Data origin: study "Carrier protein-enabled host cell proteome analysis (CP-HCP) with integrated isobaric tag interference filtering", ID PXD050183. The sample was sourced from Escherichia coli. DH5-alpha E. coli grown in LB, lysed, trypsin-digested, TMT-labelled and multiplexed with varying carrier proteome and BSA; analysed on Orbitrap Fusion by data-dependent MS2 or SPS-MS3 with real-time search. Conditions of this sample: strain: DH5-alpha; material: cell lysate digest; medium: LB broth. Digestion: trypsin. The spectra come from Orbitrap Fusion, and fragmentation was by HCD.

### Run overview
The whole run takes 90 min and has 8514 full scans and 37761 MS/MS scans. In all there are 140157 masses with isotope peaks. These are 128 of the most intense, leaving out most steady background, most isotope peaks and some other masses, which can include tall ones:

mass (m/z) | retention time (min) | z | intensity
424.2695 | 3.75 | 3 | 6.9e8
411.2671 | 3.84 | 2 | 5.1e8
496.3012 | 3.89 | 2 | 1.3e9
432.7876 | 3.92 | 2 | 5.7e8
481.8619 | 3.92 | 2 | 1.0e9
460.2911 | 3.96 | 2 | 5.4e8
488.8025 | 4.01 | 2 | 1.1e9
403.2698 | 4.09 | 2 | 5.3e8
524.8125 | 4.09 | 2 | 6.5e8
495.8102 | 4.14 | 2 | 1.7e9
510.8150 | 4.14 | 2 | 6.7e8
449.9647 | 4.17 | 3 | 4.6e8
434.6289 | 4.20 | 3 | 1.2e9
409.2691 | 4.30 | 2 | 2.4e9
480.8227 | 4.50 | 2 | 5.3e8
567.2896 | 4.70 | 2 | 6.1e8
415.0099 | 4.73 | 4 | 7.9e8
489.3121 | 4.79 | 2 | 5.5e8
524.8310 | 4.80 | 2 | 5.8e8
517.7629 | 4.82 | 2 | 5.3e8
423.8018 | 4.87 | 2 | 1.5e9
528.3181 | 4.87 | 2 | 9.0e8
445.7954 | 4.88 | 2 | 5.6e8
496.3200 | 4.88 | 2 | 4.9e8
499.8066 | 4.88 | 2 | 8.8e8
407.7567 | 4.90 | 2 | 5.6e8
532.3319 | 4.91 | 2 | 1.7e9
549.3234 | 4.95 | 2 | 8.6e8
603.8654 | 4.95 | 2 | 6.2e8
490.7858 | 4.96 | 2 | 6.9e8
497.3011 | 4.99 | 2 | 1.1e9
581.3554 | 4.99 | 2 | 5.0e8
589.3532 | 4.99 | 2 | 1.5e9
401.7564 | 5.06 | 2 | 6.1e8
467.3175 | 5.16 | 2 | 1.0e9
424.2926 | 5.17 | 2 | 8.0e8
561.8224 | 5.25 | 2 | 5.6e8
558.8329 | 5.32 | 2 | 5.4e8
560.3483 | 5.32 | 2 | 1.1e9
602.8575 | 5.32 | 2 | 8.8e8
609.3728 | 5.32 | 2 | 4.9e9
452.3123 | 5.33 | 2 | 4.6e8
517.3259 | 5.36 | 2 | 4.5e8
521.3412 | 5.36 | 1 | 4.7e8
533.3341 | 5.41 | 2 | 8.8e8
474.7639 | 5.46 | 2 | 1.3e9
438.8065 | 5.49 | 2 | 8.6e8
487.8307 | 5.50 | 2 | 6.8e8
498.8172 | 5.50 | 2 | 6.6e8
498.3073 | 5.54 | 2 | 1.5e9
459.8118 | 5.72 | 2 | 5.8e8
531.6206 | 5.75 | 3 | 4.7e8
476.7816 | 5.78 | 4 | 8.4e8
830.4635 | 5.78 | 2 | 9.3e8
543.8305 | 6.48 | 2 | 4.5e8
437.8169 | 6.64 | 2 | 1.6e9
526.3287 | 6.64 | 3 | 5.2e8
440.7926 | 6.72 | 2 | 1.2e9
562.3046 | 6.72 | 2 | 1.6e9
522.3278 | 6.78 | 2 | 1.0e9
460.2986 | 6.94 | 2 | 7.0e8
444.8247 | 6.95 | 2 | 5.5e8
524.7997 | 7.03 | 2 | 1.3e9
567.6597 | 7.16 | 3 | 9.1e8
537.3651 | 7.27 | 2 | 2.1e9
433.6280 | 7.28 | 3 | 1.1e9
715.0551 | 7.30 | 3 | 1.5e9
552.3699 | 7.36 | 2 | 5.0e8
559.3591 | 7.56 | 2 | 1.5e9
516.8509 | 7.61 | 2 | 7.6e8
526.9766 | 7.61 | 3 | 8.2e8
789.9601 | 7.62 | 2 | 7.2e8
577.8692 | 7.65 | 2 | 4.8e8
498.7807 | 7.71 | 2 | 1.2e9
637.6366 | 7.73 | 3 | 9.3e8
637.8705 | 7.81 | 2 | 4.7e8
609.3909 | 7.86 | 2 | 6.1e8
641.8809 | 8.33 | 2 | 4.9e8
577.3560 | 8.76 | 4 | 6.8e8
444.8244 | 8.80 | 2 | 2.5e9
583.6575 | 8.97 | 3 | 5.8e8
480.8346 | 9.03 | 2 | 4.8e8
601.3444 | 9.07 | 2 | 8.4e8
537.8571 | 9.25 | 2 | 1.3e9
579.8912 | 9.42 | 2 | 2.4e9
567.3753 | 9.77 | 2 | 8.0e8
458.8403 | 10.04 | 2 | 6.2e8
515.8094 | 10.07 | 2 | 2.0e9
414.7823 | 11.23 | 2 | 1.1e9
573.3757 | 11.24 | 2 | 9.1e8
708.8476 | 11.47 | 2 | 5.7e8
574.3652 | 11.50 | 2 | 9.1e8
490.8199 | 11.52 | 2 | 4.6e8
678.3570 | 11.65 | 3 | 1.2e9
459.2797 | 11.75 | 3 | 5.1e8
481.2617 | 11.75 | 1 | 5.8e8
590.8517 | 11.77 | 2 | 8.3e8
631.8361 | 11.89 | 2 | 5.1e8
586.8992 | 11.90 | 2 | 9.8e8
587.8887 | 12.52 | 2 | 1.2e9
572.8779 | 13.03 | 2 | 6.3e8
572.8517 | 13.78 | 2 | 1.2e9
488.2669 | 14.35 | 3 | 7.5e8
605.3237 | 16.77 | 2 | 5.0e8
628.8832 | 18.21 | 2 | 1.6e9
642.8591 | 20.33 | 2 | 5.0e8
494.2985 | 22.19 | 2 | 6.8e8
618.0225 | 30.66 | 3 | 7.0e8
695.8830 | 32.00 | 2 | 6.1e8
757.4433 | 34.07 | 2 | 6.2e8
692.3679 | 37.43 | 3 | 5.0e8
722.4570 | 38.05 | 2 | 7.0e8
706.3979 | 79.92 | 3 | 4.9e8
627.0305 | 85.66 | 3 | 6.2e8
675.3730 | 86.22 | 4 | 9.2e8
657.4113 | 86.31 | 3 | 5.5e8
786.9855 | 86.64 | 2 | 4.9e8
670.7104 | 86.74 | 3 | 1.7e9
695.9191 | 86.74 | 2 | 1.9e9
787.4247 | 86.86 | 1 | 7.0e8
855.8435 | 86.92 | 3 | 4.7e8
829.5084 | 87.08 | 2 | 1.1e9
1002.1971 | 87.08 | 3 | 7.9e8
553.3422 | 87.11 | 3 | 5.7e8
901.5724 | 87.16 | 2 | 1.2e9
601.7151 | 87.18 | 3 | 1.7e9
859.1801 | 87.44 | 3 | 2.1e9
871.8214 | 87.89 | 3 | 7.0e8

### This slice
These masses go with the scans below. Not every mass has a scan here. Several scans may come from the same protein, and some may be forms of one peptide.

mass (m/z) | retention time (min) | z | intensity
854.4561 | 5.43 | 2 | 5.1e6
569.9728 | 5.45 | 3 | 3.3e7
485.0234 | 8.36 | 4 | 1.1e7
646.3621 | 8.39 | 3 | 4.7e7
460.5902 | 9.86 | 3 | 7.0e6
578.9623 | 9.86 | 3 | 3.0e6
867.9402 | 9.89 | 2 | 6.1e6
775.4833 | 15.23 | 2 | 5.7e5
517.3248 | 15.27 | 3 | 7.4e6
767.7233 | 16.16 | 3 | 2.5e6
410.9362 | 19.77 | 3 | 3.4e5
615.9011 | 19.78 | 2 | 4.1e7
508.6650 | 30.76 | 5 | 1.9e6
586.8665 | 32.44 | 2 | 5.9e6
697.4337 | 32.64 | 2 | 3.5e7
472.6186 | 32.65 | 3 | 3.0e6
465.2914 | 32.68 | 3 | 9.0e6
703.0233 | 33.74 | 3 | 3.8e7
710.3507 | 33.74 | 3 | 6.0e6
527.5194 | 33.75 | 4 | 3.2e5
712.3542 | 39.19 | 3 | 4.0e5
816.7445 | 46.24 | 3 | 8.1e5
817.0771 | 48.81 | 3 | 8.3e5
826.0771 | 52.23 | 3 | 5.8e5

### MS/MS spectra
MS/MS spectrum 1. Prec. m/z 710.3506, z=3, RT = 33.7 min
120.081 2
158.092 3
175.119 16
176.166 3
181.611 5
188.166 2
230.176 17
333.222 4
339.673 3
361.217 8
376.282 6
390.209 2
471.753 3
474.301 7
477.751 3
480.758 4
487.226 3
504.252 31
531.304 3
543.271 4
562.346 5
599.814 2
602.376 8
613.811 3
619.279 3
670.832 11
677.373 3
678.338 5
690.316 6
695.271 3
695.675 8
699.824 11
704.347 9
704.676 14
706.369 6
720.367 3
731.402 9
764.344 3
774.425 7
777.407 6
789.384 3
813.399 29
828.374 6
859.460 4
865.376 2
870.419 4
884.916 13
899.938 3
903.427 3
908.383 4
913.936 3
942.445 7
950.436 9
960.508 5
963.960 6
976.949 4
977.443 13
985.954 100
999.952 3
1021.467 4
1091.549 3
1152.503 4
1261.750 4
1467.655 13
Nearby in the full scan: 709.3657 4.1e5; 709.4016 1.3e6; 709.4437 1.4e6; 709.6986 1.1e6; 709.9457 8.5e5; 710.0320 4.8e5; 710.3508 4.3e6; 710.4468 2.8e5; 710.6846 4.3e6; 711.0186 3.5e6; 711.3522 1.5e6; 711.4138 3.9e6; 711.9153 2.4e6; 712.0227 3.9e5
ID: unidentified

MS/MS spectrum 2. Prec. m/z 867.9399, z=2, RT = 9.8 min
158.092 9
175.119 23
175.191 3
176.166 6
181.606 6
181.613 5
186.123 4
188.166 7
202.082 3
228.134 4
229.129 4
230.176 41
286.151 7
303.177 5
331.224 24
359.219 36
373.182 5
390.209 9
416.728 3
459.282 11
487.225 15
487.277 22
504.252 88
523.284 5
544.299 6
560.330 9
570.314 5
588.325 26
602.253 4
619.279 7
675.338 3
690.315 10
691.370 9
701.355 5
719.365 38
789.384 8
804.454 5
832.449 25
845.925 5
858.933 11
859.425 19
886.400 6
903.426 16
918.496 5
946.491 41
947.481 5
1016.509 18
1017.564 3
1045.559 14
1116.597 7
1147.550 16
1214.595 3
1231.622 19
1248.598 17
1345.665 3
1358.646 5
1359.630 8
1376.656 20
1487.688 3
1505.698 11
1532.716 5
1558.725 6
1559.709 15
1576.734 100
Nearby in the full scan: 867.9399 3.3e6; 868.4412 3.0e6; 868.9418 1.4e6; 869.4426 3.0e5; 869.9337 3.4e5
ID: (tmt)-EQTMLNVADNSGAR (confidence 0.99)
From: Large ribosomal subunit protein uL14 (rplN, P0ADY5)
Fragment assignments: 158.092 is y1-NH3 | 175.119 is y1 | 202.082 is internal NS | 228.134 is internal LN | 229.129 is y2-NH3 | 286.151 is y3-NH3 | 303.177 is y3 | 373.182 is y4-NH3 | 390.209 is y4 | 487.225 is y5-NH3 | 504.252 is y5 | 602.253 is y6-NH3 | 619.279 is y6 | 690.315 is y7 | 701.355 is b4-H2O | 719.365 is b4 | 789.384 is y8 | 832.449 is b5 | 858.933 is precursor-H2O²⁺ | 859.425 is precursor-NH3²⁺ | 886.400 is y9-NH3 | 903.426 is y9 | 918.496 is a6 | 946.491 is b6 | 1016.509 is y10 | 1017.564 is a7 | 1045.559 is b7 | 1116.597 is b8 | 1147.550 is y11 | 1214.595 is b9-NH3 | 1231.622 is b9 | 1248.598 is y12 | 1345.665 is b10 | 1358.646 is y13-H2O | 1359.630 is y13-NH3 | 1376.656 is y13

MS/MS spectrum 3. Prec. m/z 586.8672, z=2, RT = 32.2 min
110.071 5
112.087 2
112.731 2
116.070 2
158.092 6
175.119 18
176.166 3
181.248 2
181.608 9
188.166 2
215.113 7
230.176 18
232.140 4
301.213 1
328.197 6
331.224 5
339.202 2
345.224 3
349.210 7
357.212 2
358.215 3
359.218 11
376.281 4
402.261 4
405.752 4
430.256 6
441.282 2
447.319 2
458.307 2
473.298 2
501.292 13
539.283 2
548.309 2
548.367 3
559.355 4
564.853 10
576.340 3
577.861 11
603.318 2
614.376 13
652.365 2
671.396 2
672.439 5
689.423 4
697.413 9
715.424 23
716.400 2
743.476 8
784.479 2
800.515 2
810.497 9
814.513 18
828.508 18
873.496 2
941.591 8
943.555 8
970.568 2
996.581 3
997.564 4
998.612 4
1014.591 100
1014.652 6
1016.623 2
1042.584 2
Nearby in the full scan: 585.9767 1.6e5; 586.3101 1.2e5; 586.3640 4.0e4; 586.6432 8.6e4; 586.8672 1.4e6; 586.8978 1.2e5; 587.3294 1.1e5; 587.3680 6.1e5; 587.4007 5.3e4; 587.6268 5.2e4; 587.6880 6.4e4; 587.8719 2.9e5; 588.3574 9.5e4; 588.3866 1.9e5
ID: (tmt)-EAALTLLGR (confidence 0.99)
From: Glycerol-3-phosphate dehydrogenase [NAD(P)+] (gpsA, P0A6S9)
Fragment assignments: 112.087 is imm(R-NH3) | 158.092 is y1-NH3 | 175.119 is y1 | 215.113 is y2-NH3 | 232.140 is y2 | 328.197 is y3-NH3 | 331.224 is a1 | 345.224 is y3 | 357.212 is internal AALT | 359.218 is b1 | 402.261 is a2 | 430.256 is b2 | 441.282 is y4-NH3 | 458.307 is y4 | 473.298 is a3 | 501.292 is b3 | 559.355 is y5 | 577.861 is precursor-H2O²⁺ | 614.376 is b4 | 672.439 is y6 | 697.413 is b5-H2O | 715.424 is b5 | 743.476 is y7 | 810.497 is b6-H2O | 814.513 is y8 | 828.508 is b6 | 941.591 is b7 | 998.612 is b8

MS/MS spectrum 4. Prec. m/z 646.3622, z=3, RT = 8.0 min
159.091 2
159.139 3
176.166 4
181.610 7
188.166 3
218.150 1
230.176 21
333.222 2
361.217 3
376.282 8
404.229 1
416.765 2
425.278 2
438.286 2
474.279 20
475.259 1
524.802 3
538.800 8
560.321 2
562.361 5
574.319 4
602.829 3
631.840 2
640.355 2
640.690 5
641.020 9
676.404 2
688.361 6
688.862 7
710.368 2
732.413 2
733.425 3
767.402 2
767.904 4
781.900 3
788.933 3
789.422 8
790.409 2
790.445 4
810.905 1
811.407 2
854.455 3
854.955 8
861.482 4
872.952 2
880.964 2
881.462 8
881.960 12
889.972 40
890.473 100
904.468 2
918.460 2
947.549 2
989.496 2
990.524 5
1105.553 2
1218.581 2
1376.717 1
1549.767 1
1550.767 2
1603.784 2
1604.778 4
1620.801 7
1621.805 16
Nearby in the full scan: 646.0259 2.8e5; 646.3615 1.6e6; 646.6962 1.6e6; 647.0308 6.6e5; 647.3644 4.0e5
ID: (tmt)-MNK(tmt)DEAGGNWK(tmt) (confidence 0.99)
From: UPF0337 protein YjbJ (yjbJ, P68207)
Fragment assignments: 159.091 is imm(W) | 333.222 is a1 | 361.217 is b1 | 376.282 is y1 | 416.765 is b3²⁺ | 474.279 is b4²⁺ | 475.259 is b2 | 538.800 is b5²⁺ | 562.361 is y2 | 574.319 is b6²⁺ | 602.829 is b7²⁺ | 640.355 is precursor-H2O³⁺ | 640.690 is precursor-NH3³⁺ | 641.020 is precursor-NH3³⁺ isotope | 676.404 is y3 | 688.361 is b9²⁺ | 688.862 is b9²⁺ isotope | 733.425 is y4 | 788.933 is y10²⁺ | 790.445 is y5 | 861.482 is y6 | 947.549 is b4 | 990.524 is y7 | 1105.553 is y8

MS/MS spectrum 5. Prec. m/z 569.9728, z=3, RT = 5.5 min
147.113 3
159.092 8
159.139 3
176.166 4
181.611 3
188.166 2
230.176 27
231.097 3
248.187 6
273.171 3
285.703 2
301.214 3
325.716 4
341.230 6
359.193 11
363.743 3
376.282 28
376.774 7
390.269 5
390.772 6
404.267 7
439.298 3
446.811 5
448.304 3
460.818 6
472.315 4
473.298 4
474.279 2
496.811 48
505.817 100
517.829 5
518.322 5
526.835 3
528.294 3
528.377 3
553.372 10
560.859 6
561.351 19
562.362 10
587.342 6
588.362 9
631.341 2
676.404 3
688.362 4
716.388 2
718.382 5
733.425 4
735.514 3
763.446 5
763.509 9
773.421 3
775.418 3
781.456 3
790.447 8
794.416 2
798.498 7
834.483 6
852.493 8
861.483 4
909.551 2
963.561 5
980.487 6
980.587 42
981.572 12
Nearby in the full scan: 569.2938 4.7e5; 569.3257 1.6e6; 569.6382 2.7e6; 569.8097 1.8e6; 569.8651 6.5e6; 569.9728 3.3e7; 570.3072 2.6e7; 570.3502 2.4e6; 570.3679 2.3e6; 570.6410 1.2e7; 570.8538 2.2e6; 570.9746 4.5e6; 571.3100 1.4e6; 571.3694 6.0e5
Against scan 4, this peptide measures about 229.17 Da lighter. The peaks in common include that scan's y1, y2, y3, y4, y5 and y6. Moved by the same mass: that scan's b4 to 718.382.
ID: MNK(tmt)DEAGGNWK(tmt) (confidence 0.90)
From: UPF0337 protein YjbJ (yjbJ, P68207)
Fragment assignments: 159.092 is imm(W) | 273.171 is y2-NH3²⁺ | 376.282 is y1 | 562.362 is y2 | 676.404 is y3 | 718.382 is b4 | 733.425 is y4 | 773.421 is y5-NH3 | 790.447 is y5 | 861.483 is y6

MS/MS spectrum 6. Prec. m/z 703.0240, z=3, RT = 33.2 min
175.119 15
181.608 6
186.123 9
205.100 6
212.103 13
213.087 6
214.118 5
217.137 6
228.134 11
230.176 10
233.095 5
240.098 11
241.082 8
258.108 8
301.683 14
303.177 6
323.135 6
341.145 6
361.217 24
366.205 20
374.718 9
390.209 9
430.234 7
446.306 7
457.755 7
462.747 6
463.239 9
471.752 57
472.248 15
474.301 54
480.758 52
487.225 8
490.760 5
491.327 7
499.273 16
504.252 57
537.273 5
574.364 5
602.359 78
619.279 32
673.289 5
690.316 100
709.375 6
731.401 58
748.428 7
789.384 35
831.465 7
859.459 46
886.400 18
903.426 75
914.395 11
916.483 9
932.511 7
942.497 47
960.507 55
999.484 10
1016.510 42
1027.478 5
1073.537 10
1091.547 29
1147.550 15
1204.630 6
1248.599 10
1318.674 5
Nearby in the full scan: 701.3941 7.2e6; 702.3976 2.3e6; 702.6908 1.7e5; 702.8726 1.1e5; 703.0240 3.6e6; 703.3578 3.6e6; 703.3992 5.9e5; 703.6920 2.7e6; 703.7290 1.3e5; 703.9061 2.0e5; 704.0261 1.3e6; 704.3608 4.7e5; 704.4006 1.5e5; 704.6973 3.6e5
Relative to scan 2, this peptide measures about 372.18 Da heavier. Recurring here: scan 2's y5, y6, y7, y8, y9, y10, y11 and y12. Shifted by that mass: that scan's b4 to 1091.547 (b7 here), b5 to 1204.630 (b8 here), b6 to 1318.674 (b9 here).
ID: (tmt)-MIQEQTMLNVADNSGAR (confidence 0.99)
From: Large ribosomal subunit protein uL14 (rplN, P0ADY5)
Fragment assignments: 175.119 is y1 | 186.123 is internal NV-CO | 205.100 is internal TM-CO | 214.118 is internal NV | 228.134 is internal LN | 233.095 is internal TM | 240.098 is internal QE-H2O | 258.108 is internal QE | 303.177 is y3 | 390.209 is y4 | 487.225 is y5-NH3 | 504.252 is y5 | 574.364 is a3 | 602.359 is b3 | 619.279 is y6 | 673.289 is y7-NH3 | 690.316 is y7 | 731.401 is b4 | 789.384 is y8 | 859.459 is b5 | 886.400 is y9-NH3 | 903.426 is y9 | 932.511 is a6 | 942.497 is b6-H2O | 960.507 is b6 | 999.484 is y10-NH3 | 1016.510 is y10 | 1073.537 is b7-H2O | 1091.547 is b7 | 1147.550 is y11 | 1204.630 is b8 | 1248.599 is y12 | 1318.674 is b9

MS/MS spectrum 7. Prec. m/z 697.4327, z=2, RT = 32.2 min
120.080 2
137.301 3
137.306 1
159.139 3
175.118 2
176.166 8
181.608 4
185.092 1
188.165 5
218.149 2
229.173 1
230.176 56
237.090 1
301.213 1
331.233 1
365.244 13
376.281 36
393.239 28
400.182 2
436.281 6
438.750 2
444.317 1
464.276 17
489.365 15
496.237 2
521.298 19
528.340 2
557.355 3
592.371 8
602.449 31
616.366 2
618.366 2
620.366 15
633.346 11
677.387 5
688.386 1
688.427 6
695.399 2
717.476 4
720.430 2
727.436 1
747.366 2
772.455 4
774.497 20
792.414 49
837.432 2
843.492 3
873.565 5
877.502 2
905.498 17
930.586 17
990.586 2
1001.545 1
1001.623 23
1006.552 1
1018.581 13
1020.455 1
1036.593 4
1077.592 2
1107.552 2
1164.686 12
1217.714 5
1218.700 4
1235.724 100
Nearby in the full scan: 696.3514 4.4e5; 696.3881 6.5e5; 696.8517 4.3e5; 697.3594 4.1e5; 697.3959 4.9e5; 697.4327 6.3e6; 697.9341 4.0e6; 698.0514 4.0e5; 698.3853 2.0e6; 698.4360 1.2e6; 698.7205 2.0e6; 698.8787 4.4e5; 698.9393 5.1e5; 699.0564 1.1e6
ID: (tmt)-YAGVGDIIK(tmt) (confidence 0.99)
From: Large ribosomal subunit protein uL14 (rplN, P0ADY5)
Fragment assignments: 365.244 is a1 | 376.281 is y1 | 393.239 is b1 | 436.281 is a2 | 464.276 is b2 | 489.365 is y2 | 521.298 is b3 | 592.371 is a4 | 602.449 is y3 | 620.366 is b4 | 677.387 is b5 | 688.427 is precursor-H2O²⁺ | 717.476 is y4 | 774.497 is y5 | 792.414 is b6 | 873.565 is y6 | 877.502 is a7 | 905.498 is b7 | 930.586 is y7 | 990.586 is a8 | 1001.623 is y8 | 1018.581 is b8

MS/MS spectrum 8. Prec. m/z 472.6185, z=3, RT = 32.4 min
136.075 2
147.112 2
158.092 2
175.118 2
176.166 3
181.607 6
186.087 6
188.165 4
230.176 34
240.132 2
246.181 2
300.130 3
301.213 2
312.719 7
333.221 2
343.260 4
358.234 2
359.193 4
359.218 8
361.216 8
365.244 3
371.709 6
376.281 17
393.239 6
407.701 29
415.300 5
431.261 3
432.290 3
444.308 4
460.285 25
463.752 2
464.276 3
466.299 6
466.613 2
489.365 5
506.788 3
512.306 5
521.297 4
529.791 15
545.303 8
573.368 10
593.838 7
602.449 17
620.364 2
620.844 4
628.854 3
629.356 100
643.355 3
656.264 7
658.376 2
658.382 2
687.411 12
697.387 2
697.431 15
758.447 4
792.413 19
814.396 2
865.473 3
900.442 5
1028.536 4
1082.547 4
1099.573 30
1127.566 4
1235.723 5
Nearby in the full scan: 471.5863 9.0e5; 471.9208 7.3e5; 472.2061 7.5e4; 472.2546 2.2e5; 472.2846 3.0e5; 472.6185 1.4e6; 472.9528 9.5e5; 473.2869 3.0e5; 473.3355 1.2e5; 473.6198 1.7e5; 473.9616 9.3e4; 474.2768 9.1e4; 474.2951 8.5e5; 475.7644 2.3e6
ID: (tmt)-YAGVGDIIK(tmt) with a sodium ion in place of a proton (+21.982 Da); the site is not settled (confidence 0.40)
From: Large ribosomal subunit protein uL14 (rplN, P0ADY5), if the peptide is right
Fragment assignments: 136.075 is imm(Y) | 365.244 is a1 | 376.281 is y1 | 393.239 is b1 | 464.276 is b2 | 466.613 is precursor-H2O³⁺ | 489.365 is y2 | 512.306 is y8²⁺ | 521.297 is b3 | 602.449 is y3 | 620.364 is b4 | 814.396 is b6

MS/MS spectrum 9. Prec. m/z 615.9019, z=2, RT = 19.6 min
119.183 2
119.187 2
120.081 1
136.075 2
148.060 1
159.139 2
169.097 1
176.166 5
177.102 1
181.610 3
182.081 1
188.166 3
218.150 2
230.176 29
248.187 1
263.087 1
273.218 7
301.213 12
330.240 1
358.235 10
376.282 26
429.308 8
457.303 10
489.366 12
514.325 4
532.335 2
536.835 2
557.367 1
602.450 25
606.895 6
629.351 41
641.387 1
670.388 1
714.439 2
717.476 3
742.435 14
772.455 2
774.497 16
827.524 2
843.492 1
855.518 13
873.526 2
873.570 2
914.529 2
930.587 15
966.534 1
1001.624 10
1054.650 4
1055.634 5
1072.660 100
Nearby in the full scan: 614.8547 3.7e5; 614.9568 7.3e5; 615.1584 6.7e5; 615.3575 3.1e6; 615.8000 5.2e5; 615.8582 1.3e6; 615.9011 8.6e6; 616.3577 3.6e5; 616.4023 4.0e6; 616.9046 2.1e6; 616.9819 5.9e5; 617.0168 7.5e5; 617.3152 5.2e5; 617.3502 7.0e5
Against scan 7, the neutral mass is about 163.06 Da lighter. Shared peaks include scan 7's y1, y2, y3, y4, y5, y6 and y7. Shifted by that mass: scan 7's b2 to 301.213 (b1 here), b3 to 358.235 (b2 here), b4 to 457.303 (b3 here), b5 to 514.325 (b4 here), b6 to 629.351 (b5 here).
ID: (tmt)-AGVGDIIK(tmt) (confidence 0.99)
From: Large ribosomal subunit protein uL14 (rplN, P0ADY5)
Fragment assignments: 273.218 is a1 | 301.213 is b1 | 330.240 is a2 | 358.235 is b2 | 376.282 is y1 | 429.308 is a3 | 457.303 is b3 | 489.366 is y2 | 514.325 is b4 | 602.450 is y3 | 606.895 is precursor-H2O²⁺ | 629.351 is b5 | 714.439 is a6 | 717.476 is y4 | 742.435 is b6 | 774.497 is y5 | 827.524 is a7 | 855.518 is b7 | 873.570 is y6 | 930.587 is y7

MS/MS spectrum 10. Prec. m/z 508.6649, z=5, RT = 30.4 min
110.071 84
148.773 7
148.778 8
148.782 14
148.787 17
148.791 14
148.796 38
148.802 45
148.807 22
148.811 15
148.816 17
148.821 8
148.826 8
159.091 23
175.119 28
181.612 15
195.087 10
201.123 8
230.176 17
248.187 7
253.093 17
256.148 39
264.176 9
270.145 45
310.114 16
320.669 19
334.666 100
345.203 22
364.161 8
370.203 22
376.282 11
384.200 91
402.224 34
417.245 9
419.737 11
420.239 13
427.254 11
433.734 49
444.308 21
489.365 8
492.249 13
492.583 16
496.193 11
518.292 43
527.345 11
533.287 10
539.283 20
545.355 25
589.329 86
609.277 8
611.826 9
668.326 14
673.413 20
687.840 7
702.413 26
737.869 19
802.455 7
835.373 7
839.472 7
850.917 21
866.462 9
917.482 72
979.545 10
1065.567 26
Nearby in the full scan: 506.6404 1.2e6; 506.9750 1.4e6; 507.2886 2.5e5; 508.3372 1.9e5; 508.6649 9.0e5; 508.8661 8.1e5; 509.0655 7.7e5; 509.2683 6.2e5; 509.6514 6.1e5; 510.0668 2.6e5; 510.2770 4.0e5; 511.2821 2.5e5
ID: (tmt)-N(deam)GHEVVLWGHDPEHIATLER (confidence 0.99)
From: Glycerol-3-phosphate dehydrogenase [NAD(P)+] (gpsA, P0A6S9)
Fragment assignments: 110.071 is imm(H) | 159.091 is imm(W) | 175.119 is y1 | 195.087 is internal GH | 253.093 is internal HD | 270.145 is b3²⁺ | 310.114 is internal GHD | 334.666 is b4²⁺ | 345.203 is b1 | 364.161 is internal PEH | 384.200 is b5²⁺ | 402.224 is b2 | 417.245 is y3 | 420.239 is y7²⁺ | 433.734 is b6²⁺ | 492.249 is b11³⁺ | 492.583 is b11³⁺ isotope | 496.193 is internal WGHD | 518.292 is y4 | 533.287 is y9²⁺ | 539.283 is b3 | 589.329 is y5 | 611.826 is b9²⁺ | 668.326 is b4 | 687.840 is y12²⁺ | 702.413 is y6 | 737.869 is b11²⁺ | 839.472 is y7 | 850.917 is b13²⁺ | 866.462 is b6 | 979.545 is b7 | 1065.567 is y9

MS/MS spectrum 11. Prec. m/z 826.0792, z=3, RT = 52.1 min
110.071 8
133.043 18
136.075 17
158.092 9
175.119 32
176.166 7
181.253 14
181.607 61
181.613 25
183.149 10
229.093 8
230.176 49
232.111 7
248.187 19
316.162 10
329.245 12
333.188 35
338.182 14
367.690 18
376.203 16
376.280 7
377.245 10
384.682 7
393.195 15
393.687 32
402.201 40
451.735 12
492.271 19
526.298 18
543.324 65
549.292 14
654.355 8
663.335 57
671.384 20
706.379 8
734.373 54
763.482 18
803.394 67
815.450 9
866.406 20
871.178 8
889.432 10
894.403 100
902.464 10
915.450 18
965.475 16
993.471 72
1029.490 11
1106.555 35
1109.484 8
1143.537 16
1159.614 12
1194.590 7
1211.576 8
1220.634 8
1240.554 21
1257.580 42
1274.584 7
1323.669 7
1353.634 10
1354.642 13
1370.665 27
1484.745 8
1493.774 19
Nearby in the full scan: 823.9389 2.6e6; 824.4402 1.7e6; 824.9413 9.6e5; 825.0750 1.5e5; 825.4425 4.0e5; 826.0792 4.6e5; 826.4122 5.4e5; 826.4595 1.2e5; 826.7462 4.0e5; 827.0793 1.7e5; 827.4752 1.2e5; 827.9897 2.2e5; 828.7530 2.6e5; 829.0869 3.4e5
ID: (tmt)-FDGNAC(cam)VLLNNNS(fo)EQPIGTR (confidence 0.90)
From: Large ribosomal subunit protein uL14 (rplN, P0ADY5)
Fragment assignments: 133.043 is imm(C(cam)) | 158.092 is y1-NH3 | 175.119 is y1 | 229.093 is internal NN | 316.162 is y3-NH3 | 333.188 is y3 | 377.245 is b1 | 492.271 is b2 | 526.298 is y5-NH3 | 543.324 is y5 | 549.292 is b3 | 654.355 is y6-NH3 | 663.335 is b4 | 671.384 is y6 | 734.373 is b5 | 866.406 is a6 | 894.403 is b6 | 915.450 is y8 | 965.475 is a7 | 993.471 is b7 | 1029.490 is y9 | 1106.555 is b8 | 1143.537 is y10 | 1240.554 is y11-NH3 | 1257.580 is y11 | 1353.634 is y12-NH3 | 1354.642 is y12-NH3 isotope | 1370.665 is y12

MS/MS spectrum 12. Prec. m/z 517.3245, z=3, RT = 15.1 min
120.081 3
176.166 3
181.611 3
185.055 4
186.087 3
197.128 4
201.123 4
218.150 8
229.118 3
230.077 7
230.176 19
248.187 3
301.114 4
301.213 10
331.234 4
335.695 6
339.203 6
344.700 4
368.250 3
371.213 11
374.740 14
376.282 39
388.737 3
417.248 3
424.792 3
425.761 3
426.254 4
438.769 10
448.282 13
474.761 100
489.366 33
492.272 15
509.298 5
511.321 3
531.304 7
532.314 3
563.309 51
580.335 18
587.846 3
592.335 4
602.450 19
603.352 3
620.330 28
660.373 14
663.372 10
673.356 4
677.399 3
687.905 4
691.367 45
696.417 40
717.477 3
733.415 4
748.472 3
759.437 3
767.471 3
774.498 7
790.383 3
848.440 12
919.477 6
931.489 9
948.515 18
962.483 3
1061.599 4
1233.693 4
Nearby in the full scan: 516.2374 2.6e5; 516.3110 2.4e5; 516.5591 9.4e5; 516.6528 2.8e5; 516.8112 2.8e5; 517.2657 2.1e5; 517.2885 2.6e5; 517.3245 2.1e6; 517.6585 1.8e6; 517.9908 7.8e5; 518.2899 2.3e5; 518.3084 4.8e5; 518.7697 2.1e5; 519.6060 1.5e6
Against scan 7, the neutral mass is about 156.10 Da heavier. The peaks in common include that scan's y1, y2, y3, y4 and y5. Moved by the same mass: that scan's b3 to 677.399 (b4 here), b6 to 948.515 (b7 here), b7 to 1061.599 (b8 here).
ID: (tmt)-RYAGVGDIIK(tmt) (confidence 0.99)
From: Large ribosomal subunit protein uL14 (rplN, P0ADY5)
Fragment assignments: 201.123 is internal DI-CO | 229.118 is internal DI | 339.203 is b4²⁺ | 376.282 is y1 | 388.737 is b5²⁺ | 417.248 is b6²⁺ | 474.761 is b7²⁺ | 489.366 is y2 | 511.321 is precursor-H2O³⁺ | 531.304 is b8²⁺ | 532.314 is b2-NH3 | 587.846 is b9²⁺ | 602.450 is y3 | 603.352 is b3-NH3 | 660.373 is b4-NH3 | 677.399 is b4 | 717.477 is y4 | 759.437 is b5-NH3 | 774.498 is y5 | 931.489 is b7-NH3 | 948.515 is b7 | 1061.599 is b8

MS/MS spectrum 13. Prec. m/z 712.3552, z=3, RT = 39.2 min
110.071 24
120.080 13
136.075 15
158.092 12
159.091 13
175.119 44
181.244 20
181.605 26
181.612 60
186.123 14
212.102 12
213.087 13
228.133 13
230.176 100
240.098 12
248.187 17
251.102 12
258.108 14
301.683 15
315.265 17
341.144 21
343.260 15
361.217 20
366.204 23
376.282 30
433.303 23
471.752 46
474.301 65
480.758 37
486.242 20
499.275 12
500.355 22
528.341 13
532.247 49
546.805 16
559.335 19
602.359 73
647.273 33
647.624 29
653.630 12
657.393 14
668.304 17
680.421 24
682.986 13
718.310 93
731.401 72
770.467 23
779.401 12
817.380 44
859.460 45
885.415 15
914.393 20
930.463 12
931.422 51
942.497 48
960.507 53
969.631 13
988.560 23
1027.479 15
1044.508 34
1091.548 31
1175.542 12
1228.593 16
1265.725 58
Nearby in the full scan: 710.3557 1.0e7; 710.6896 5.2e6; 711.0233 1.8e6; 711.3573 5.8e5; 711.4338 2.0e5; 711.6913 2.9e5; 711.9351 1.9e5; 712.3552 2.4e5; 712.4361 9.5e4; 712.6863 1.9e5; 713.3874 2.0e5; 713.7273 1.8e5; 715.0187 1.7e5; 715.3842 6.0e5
Relative to scan 6, the neutral mass is about 27.99 Da heavier. The peaks in common include scan 6's b3, b4, b5, b6, b7 and y1. Moved by the same mass: scan 6's y5 to 532.247, y6 to 647.273, y7 to 718.310, y8 to 817.380, y9 to 931.422.
ID: (tmt)-MIQEQTMLNVADNS(fo)GAR (confidence 0.85)
From: Large ribosomal subunit protein uL14 (rplN, P0ADY5)
Fragment assignments: 158.092 is y1-NH3 | 175.119 is y1 | 228.133 is internal LN | 240.098 is internal QE-H2O | 258.108 is internal QE | 361.217 is b1 | 474.301 is b2 | 532.247 is y5 | 602.359 is b3 | 647.273 is y6 | 718.310 is y7 | 731.401 is b4 | 817.380 is y8 | 859.460 is b5 | 914.393 is y9-NH3 | 931.422 is y9 | 942.497 is b6-H2O | 960.507 is b6 | 1027.479 is y10-NH3 | 1044.508 is y10 | 1091.548 is b7 | 1175.542 is y11

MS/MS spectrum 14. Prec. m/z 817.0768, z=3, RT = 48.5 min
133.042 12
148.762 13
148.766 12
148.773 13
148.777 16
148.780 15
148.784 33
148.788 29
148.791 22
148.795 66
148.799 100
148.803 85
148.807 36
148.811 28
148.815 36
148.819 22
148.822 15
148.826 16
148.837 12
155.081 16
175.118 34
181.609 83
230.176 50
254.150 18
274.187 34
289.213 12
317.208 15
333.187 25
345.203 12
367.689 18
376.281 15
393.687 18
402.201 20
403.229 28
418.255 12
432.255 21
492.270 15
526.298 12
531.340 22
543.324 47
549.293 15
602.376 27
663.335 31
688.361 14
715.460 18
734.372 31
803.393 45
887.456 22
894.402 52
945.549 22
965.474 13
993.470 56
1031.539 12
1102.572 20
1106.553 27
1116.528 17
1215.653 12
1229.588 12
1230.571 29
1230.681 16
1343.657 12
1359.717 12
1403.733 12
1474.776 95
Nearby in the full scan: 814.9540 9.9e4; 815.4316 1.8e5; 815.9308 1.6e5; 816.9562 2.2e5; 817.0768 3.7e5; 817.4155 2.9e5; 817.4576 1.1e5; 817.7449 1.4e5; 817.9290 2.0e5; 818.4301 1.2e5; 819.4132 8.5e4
Relative to scan 11, this peptide measures about 27.01 Da lighter. The peaks in common include scan 11's b4, b5, b6, b7, b8, y1, y3 and y5. Shifted by that mass: scan 11's y10 to 1116.528, y11 to 1230.571, y12 to 1343.657.
ID: (tmt)-FDGNAC(cam)VLLNNN(deam)SEQPIGTR (confidence 0.65) / (tmt)-FDGNAC(cam)VLLNN(deam)NSEQPIGTR (confidence 0.30)
From: Large ribosomal subunit protein uL14 (rplN, P0ADY5)
Fragment assignments, assuming the first: 133.042 is imm(C(cam)) | 175.118 is y1 | 333.187 is y3 | 492.270 is b2 | 526.298 is y5-NH3 | 543.324 is y5 | 549.293 is b3 | 663.335 is b4 | 734.372 is b5 | 887.456 is y8 | 894.402 is b6 | 965.474 is a7 | 993.470 is b7 | 1106.553 is b8 | 1116.528 is y10 | 1230.571 is y11 | 1343.657 is y12

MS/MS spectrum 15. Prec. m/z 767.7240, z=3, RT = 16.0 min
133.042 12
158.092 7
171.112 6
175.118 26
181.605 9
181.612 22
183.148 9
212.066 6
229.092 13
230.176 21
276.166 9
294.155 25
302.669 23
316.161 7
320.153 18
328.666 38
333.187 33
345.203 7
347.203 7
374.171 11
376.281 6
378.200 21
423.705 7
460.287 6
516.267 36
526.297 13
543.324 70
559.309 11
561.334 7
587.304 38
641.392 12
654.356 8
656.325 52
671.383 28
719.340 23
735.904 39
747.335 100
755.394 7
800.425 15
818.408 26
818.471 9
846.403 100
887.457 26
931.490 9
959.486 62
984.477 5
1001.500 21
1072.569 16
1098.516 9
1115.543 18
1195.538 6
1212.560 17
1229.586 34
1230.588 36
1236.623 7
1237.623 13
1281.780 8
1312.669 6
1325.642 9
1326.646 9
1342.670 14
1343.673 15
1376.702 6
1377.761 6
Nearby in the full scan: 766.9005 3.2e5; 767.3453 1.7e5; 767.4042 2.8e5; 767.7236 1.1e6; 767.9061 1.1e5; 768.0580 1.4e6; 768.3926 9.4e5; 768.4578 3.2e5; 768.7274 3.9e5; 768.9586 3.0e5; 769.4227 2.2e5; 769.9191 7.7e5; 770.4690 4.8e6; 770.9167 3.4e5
Compared with scan 11, this peptide measures about 175.07 Da lighter. Shared peaks include scan 11's y1, y3, y5 and y6.
ID: (tmt)-DGNAC(cam)VLLNNNSEQPIGTR (confidence 0.99)
From: Large ribosomal subunit protein uL14 (rplN, P0ADY5)
Fragment assignments: 133.042 is imm(C(cam)) | 158.092 is y1-NH3 | 171.112 is internal IG | 175.118 is y1 | 229.092 is internal NN | 276.166 is y2 | 316.161 is y3-NH3 | 333.187 is y3 | 516.267 is b3 | 526.297 is y5-NH3 | 543.324 is y5 | 587.304 is b4 | 654.356 is y6-NH3 | 671.383 is y6 | 747.335 is b5 | 800.425 is y7 | 818.408 is a6 | 846.403 is b6 | 887.457 is y8 | 931.490 is a7 | 959.486 is b7 | 984.477 is y9-NH3 | 1001.500 is y9 | 1072.569 is b8 | 1098.516 is y10-NH3 | 1115.543 is y10 | 1212.560 is y11-NH3 | 1229.586 is y11 | 1230.588 is y11 isotope | 1325.642 is y12-NH3 | 1326.646 is y12-NH3 isotope | 1342.670 is y12 | 1343.673 is y12 isotope

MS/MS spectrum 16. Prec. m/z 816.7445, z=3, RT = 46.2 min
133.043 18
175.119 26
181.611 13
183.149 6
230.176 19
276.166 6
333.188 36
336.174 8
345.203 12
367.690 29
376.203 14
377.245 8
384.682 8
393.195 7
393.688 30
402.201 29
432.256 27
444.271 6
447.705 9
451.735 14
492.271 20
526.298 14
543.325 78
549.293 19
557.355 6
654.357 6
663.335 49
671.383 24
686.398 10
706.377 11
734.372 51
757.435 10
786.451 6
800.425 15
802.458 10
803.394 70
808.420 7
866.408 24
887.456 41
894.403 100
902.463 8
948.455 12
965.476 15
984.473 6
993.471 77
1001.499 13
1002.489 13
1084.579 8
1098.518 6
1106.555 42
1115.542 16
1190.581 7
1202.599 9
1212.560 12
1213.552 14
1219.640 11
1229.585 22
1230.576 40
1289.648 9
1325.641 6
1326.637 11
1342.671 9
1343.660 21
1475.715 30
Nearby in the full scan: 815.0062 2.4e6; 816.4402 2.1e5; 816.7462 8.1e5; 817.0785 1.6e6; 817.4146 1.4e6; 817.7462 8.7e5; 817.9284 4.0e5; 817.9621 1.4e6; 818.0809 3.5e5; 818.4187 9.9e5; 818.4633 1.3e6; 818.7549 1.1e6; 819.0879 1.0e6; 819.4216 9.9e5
Compared with scan 11, the neutral mass is about 28.00 Da lighter. The peaks in common include scan 11's b5, b6, b7, b8, y1, y3, y5 and y6. Moved by the same mass: that scan's y8 to 887.456, y9 to 1001.499, y10 to 1115.542, y11 to 1229.585, y12 to 1342.671.
ID: (tmt)-FDGNAC(cam)VLLNNNSEQPIGTR (confidence 0.99)
From: Large ribosomal subunit protein uL14 (rplN, P0ADY5)
Fragment assignments: 133.043 is imm(C(cam)) | 175.119 is y1 | 276.166 is y2 | 333.188 is y3 | 377.245 is b1 | 492.271 is b2 | 526.298 is y5-NH3 | 543.325 is y5 | 549.293 is b3 | 654.357 is y6-NH3 | 663.335 is b4 | 671.383 is y6 | 734.372 is b5 | 800.425 is y7 | 866.408 is a6 | 887.456 is y8 | 894.403 is b6 | 965.476 is a7 | 984.473 is y9-NH3 | 993.471 is b7 | 1001.499 is y9 | 1098.518 is y10-NH3 | 1106.555 is b8 | 1115.542 is y10 | 1202.599 is b9-NH3 | 1212.560 is y11-NH3 | 1219.640 is b9 | 1229.585 is y11 | 1325.641 is y12-NH3 | 1342.671 is y12

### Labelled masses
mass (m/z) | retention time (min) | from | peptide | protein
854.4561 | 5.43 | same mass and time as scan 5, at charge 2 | MNK(tmt)DEAGGNWK(tmt) | yjbJ
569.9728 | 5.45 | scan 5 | MNK(tmt)DEAGGNWK(tmt) | yjbJ
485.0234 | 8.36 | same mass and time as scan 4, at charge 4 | (tmt)-MNK(tmt)DEAGGNWK(tmt) | yjbJ
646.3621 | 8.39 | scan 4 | (tmt)-MNK(tmt)DEAGGNWK(tmt) | yjbJ
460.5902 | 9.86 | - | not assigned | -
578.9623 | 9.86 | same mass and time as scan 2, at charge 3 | (tmt)-EQTMLNVADNSGAR | rplN
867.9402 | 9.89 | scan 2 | (tmt)-EQTMLNVADNSGAR | rplN
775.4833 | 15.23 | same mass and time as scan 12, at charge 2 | (tmt)-RYAGVGDIIK(tmt) | rplN
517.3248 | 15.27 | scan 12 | (tmt)-RYAGVGDIIK(tmt) | rplN
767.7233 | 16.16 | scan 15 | (tmt)-DGNAC(cam)VLLNNNSEQPIGTR | rplN
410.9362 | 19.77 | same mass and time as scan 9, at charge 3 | (tmt)-AGVGDIIK(tmt) | rplN
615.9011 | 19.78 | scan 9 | (tmt)-AGVGDIIK(tmt) | rplN
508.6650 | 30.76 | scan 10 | (tmt)-N(deam)GHEVVLWGHDPEHIATLER | gpsA
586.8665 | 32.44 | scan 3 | (tmt)-EAALTLLGR | gpsA
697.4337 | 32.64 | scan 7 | (tmt)-YAGVGDIIK(tmt) | rplN
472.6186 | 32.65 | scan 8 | (tmt)-YAGVGDIIK(tmt) plus a sodium ion in place of a proton (+21.982 Da), site not determined (only a guess) | rplN, if the peptide is right
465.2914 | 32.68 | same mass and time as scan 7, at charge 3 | (tmt)-YAGVGDIIK(tmt) | rplN
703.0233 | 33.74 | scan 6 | (tmt)-MIQEQTMLNVADNSGAR | rplN
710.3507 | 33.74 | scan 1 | not assigned | -
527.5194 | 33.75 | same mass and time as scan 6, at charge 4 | (tmt)-MIQEQTMLNVADNSGAR | rplN
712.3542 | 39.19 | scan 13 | (tmt)-MIQEQTMLNVADNS(fo)GAR | rplN
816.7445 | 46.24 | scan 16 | (tmt)-FDGNAC(cam)VLLNNNSEQPIGTR | rplN
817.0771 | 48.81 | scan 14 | (tmt)-FDGNAC(cam)VLLNNN(deam)SEQPIGTR (site uncertain) | rplN
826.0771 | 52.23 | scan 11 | (tmt)-FDGNAC(cam)VLLNNNS(fo)EQPIGTR | rplN

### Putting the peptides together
- Scans 2, 6, 7, 9, 11, 12, 13, 14, 15 and 16: 7 peptides of Large ribosomal subunit protein uL14 (rplN, P0ADY5). These scans cover residues 1-17, 31-40 and 79-98 of its 123 residues. Scan 8 may belong here too.
- Scans 3 and 10: 2 peptides of Glycerol-3-phosphate dehydrogenase [NAD(P)+] (gpsA, P0A6S9). These scans cover residues 27-46 and 322-330 of its 339 residues.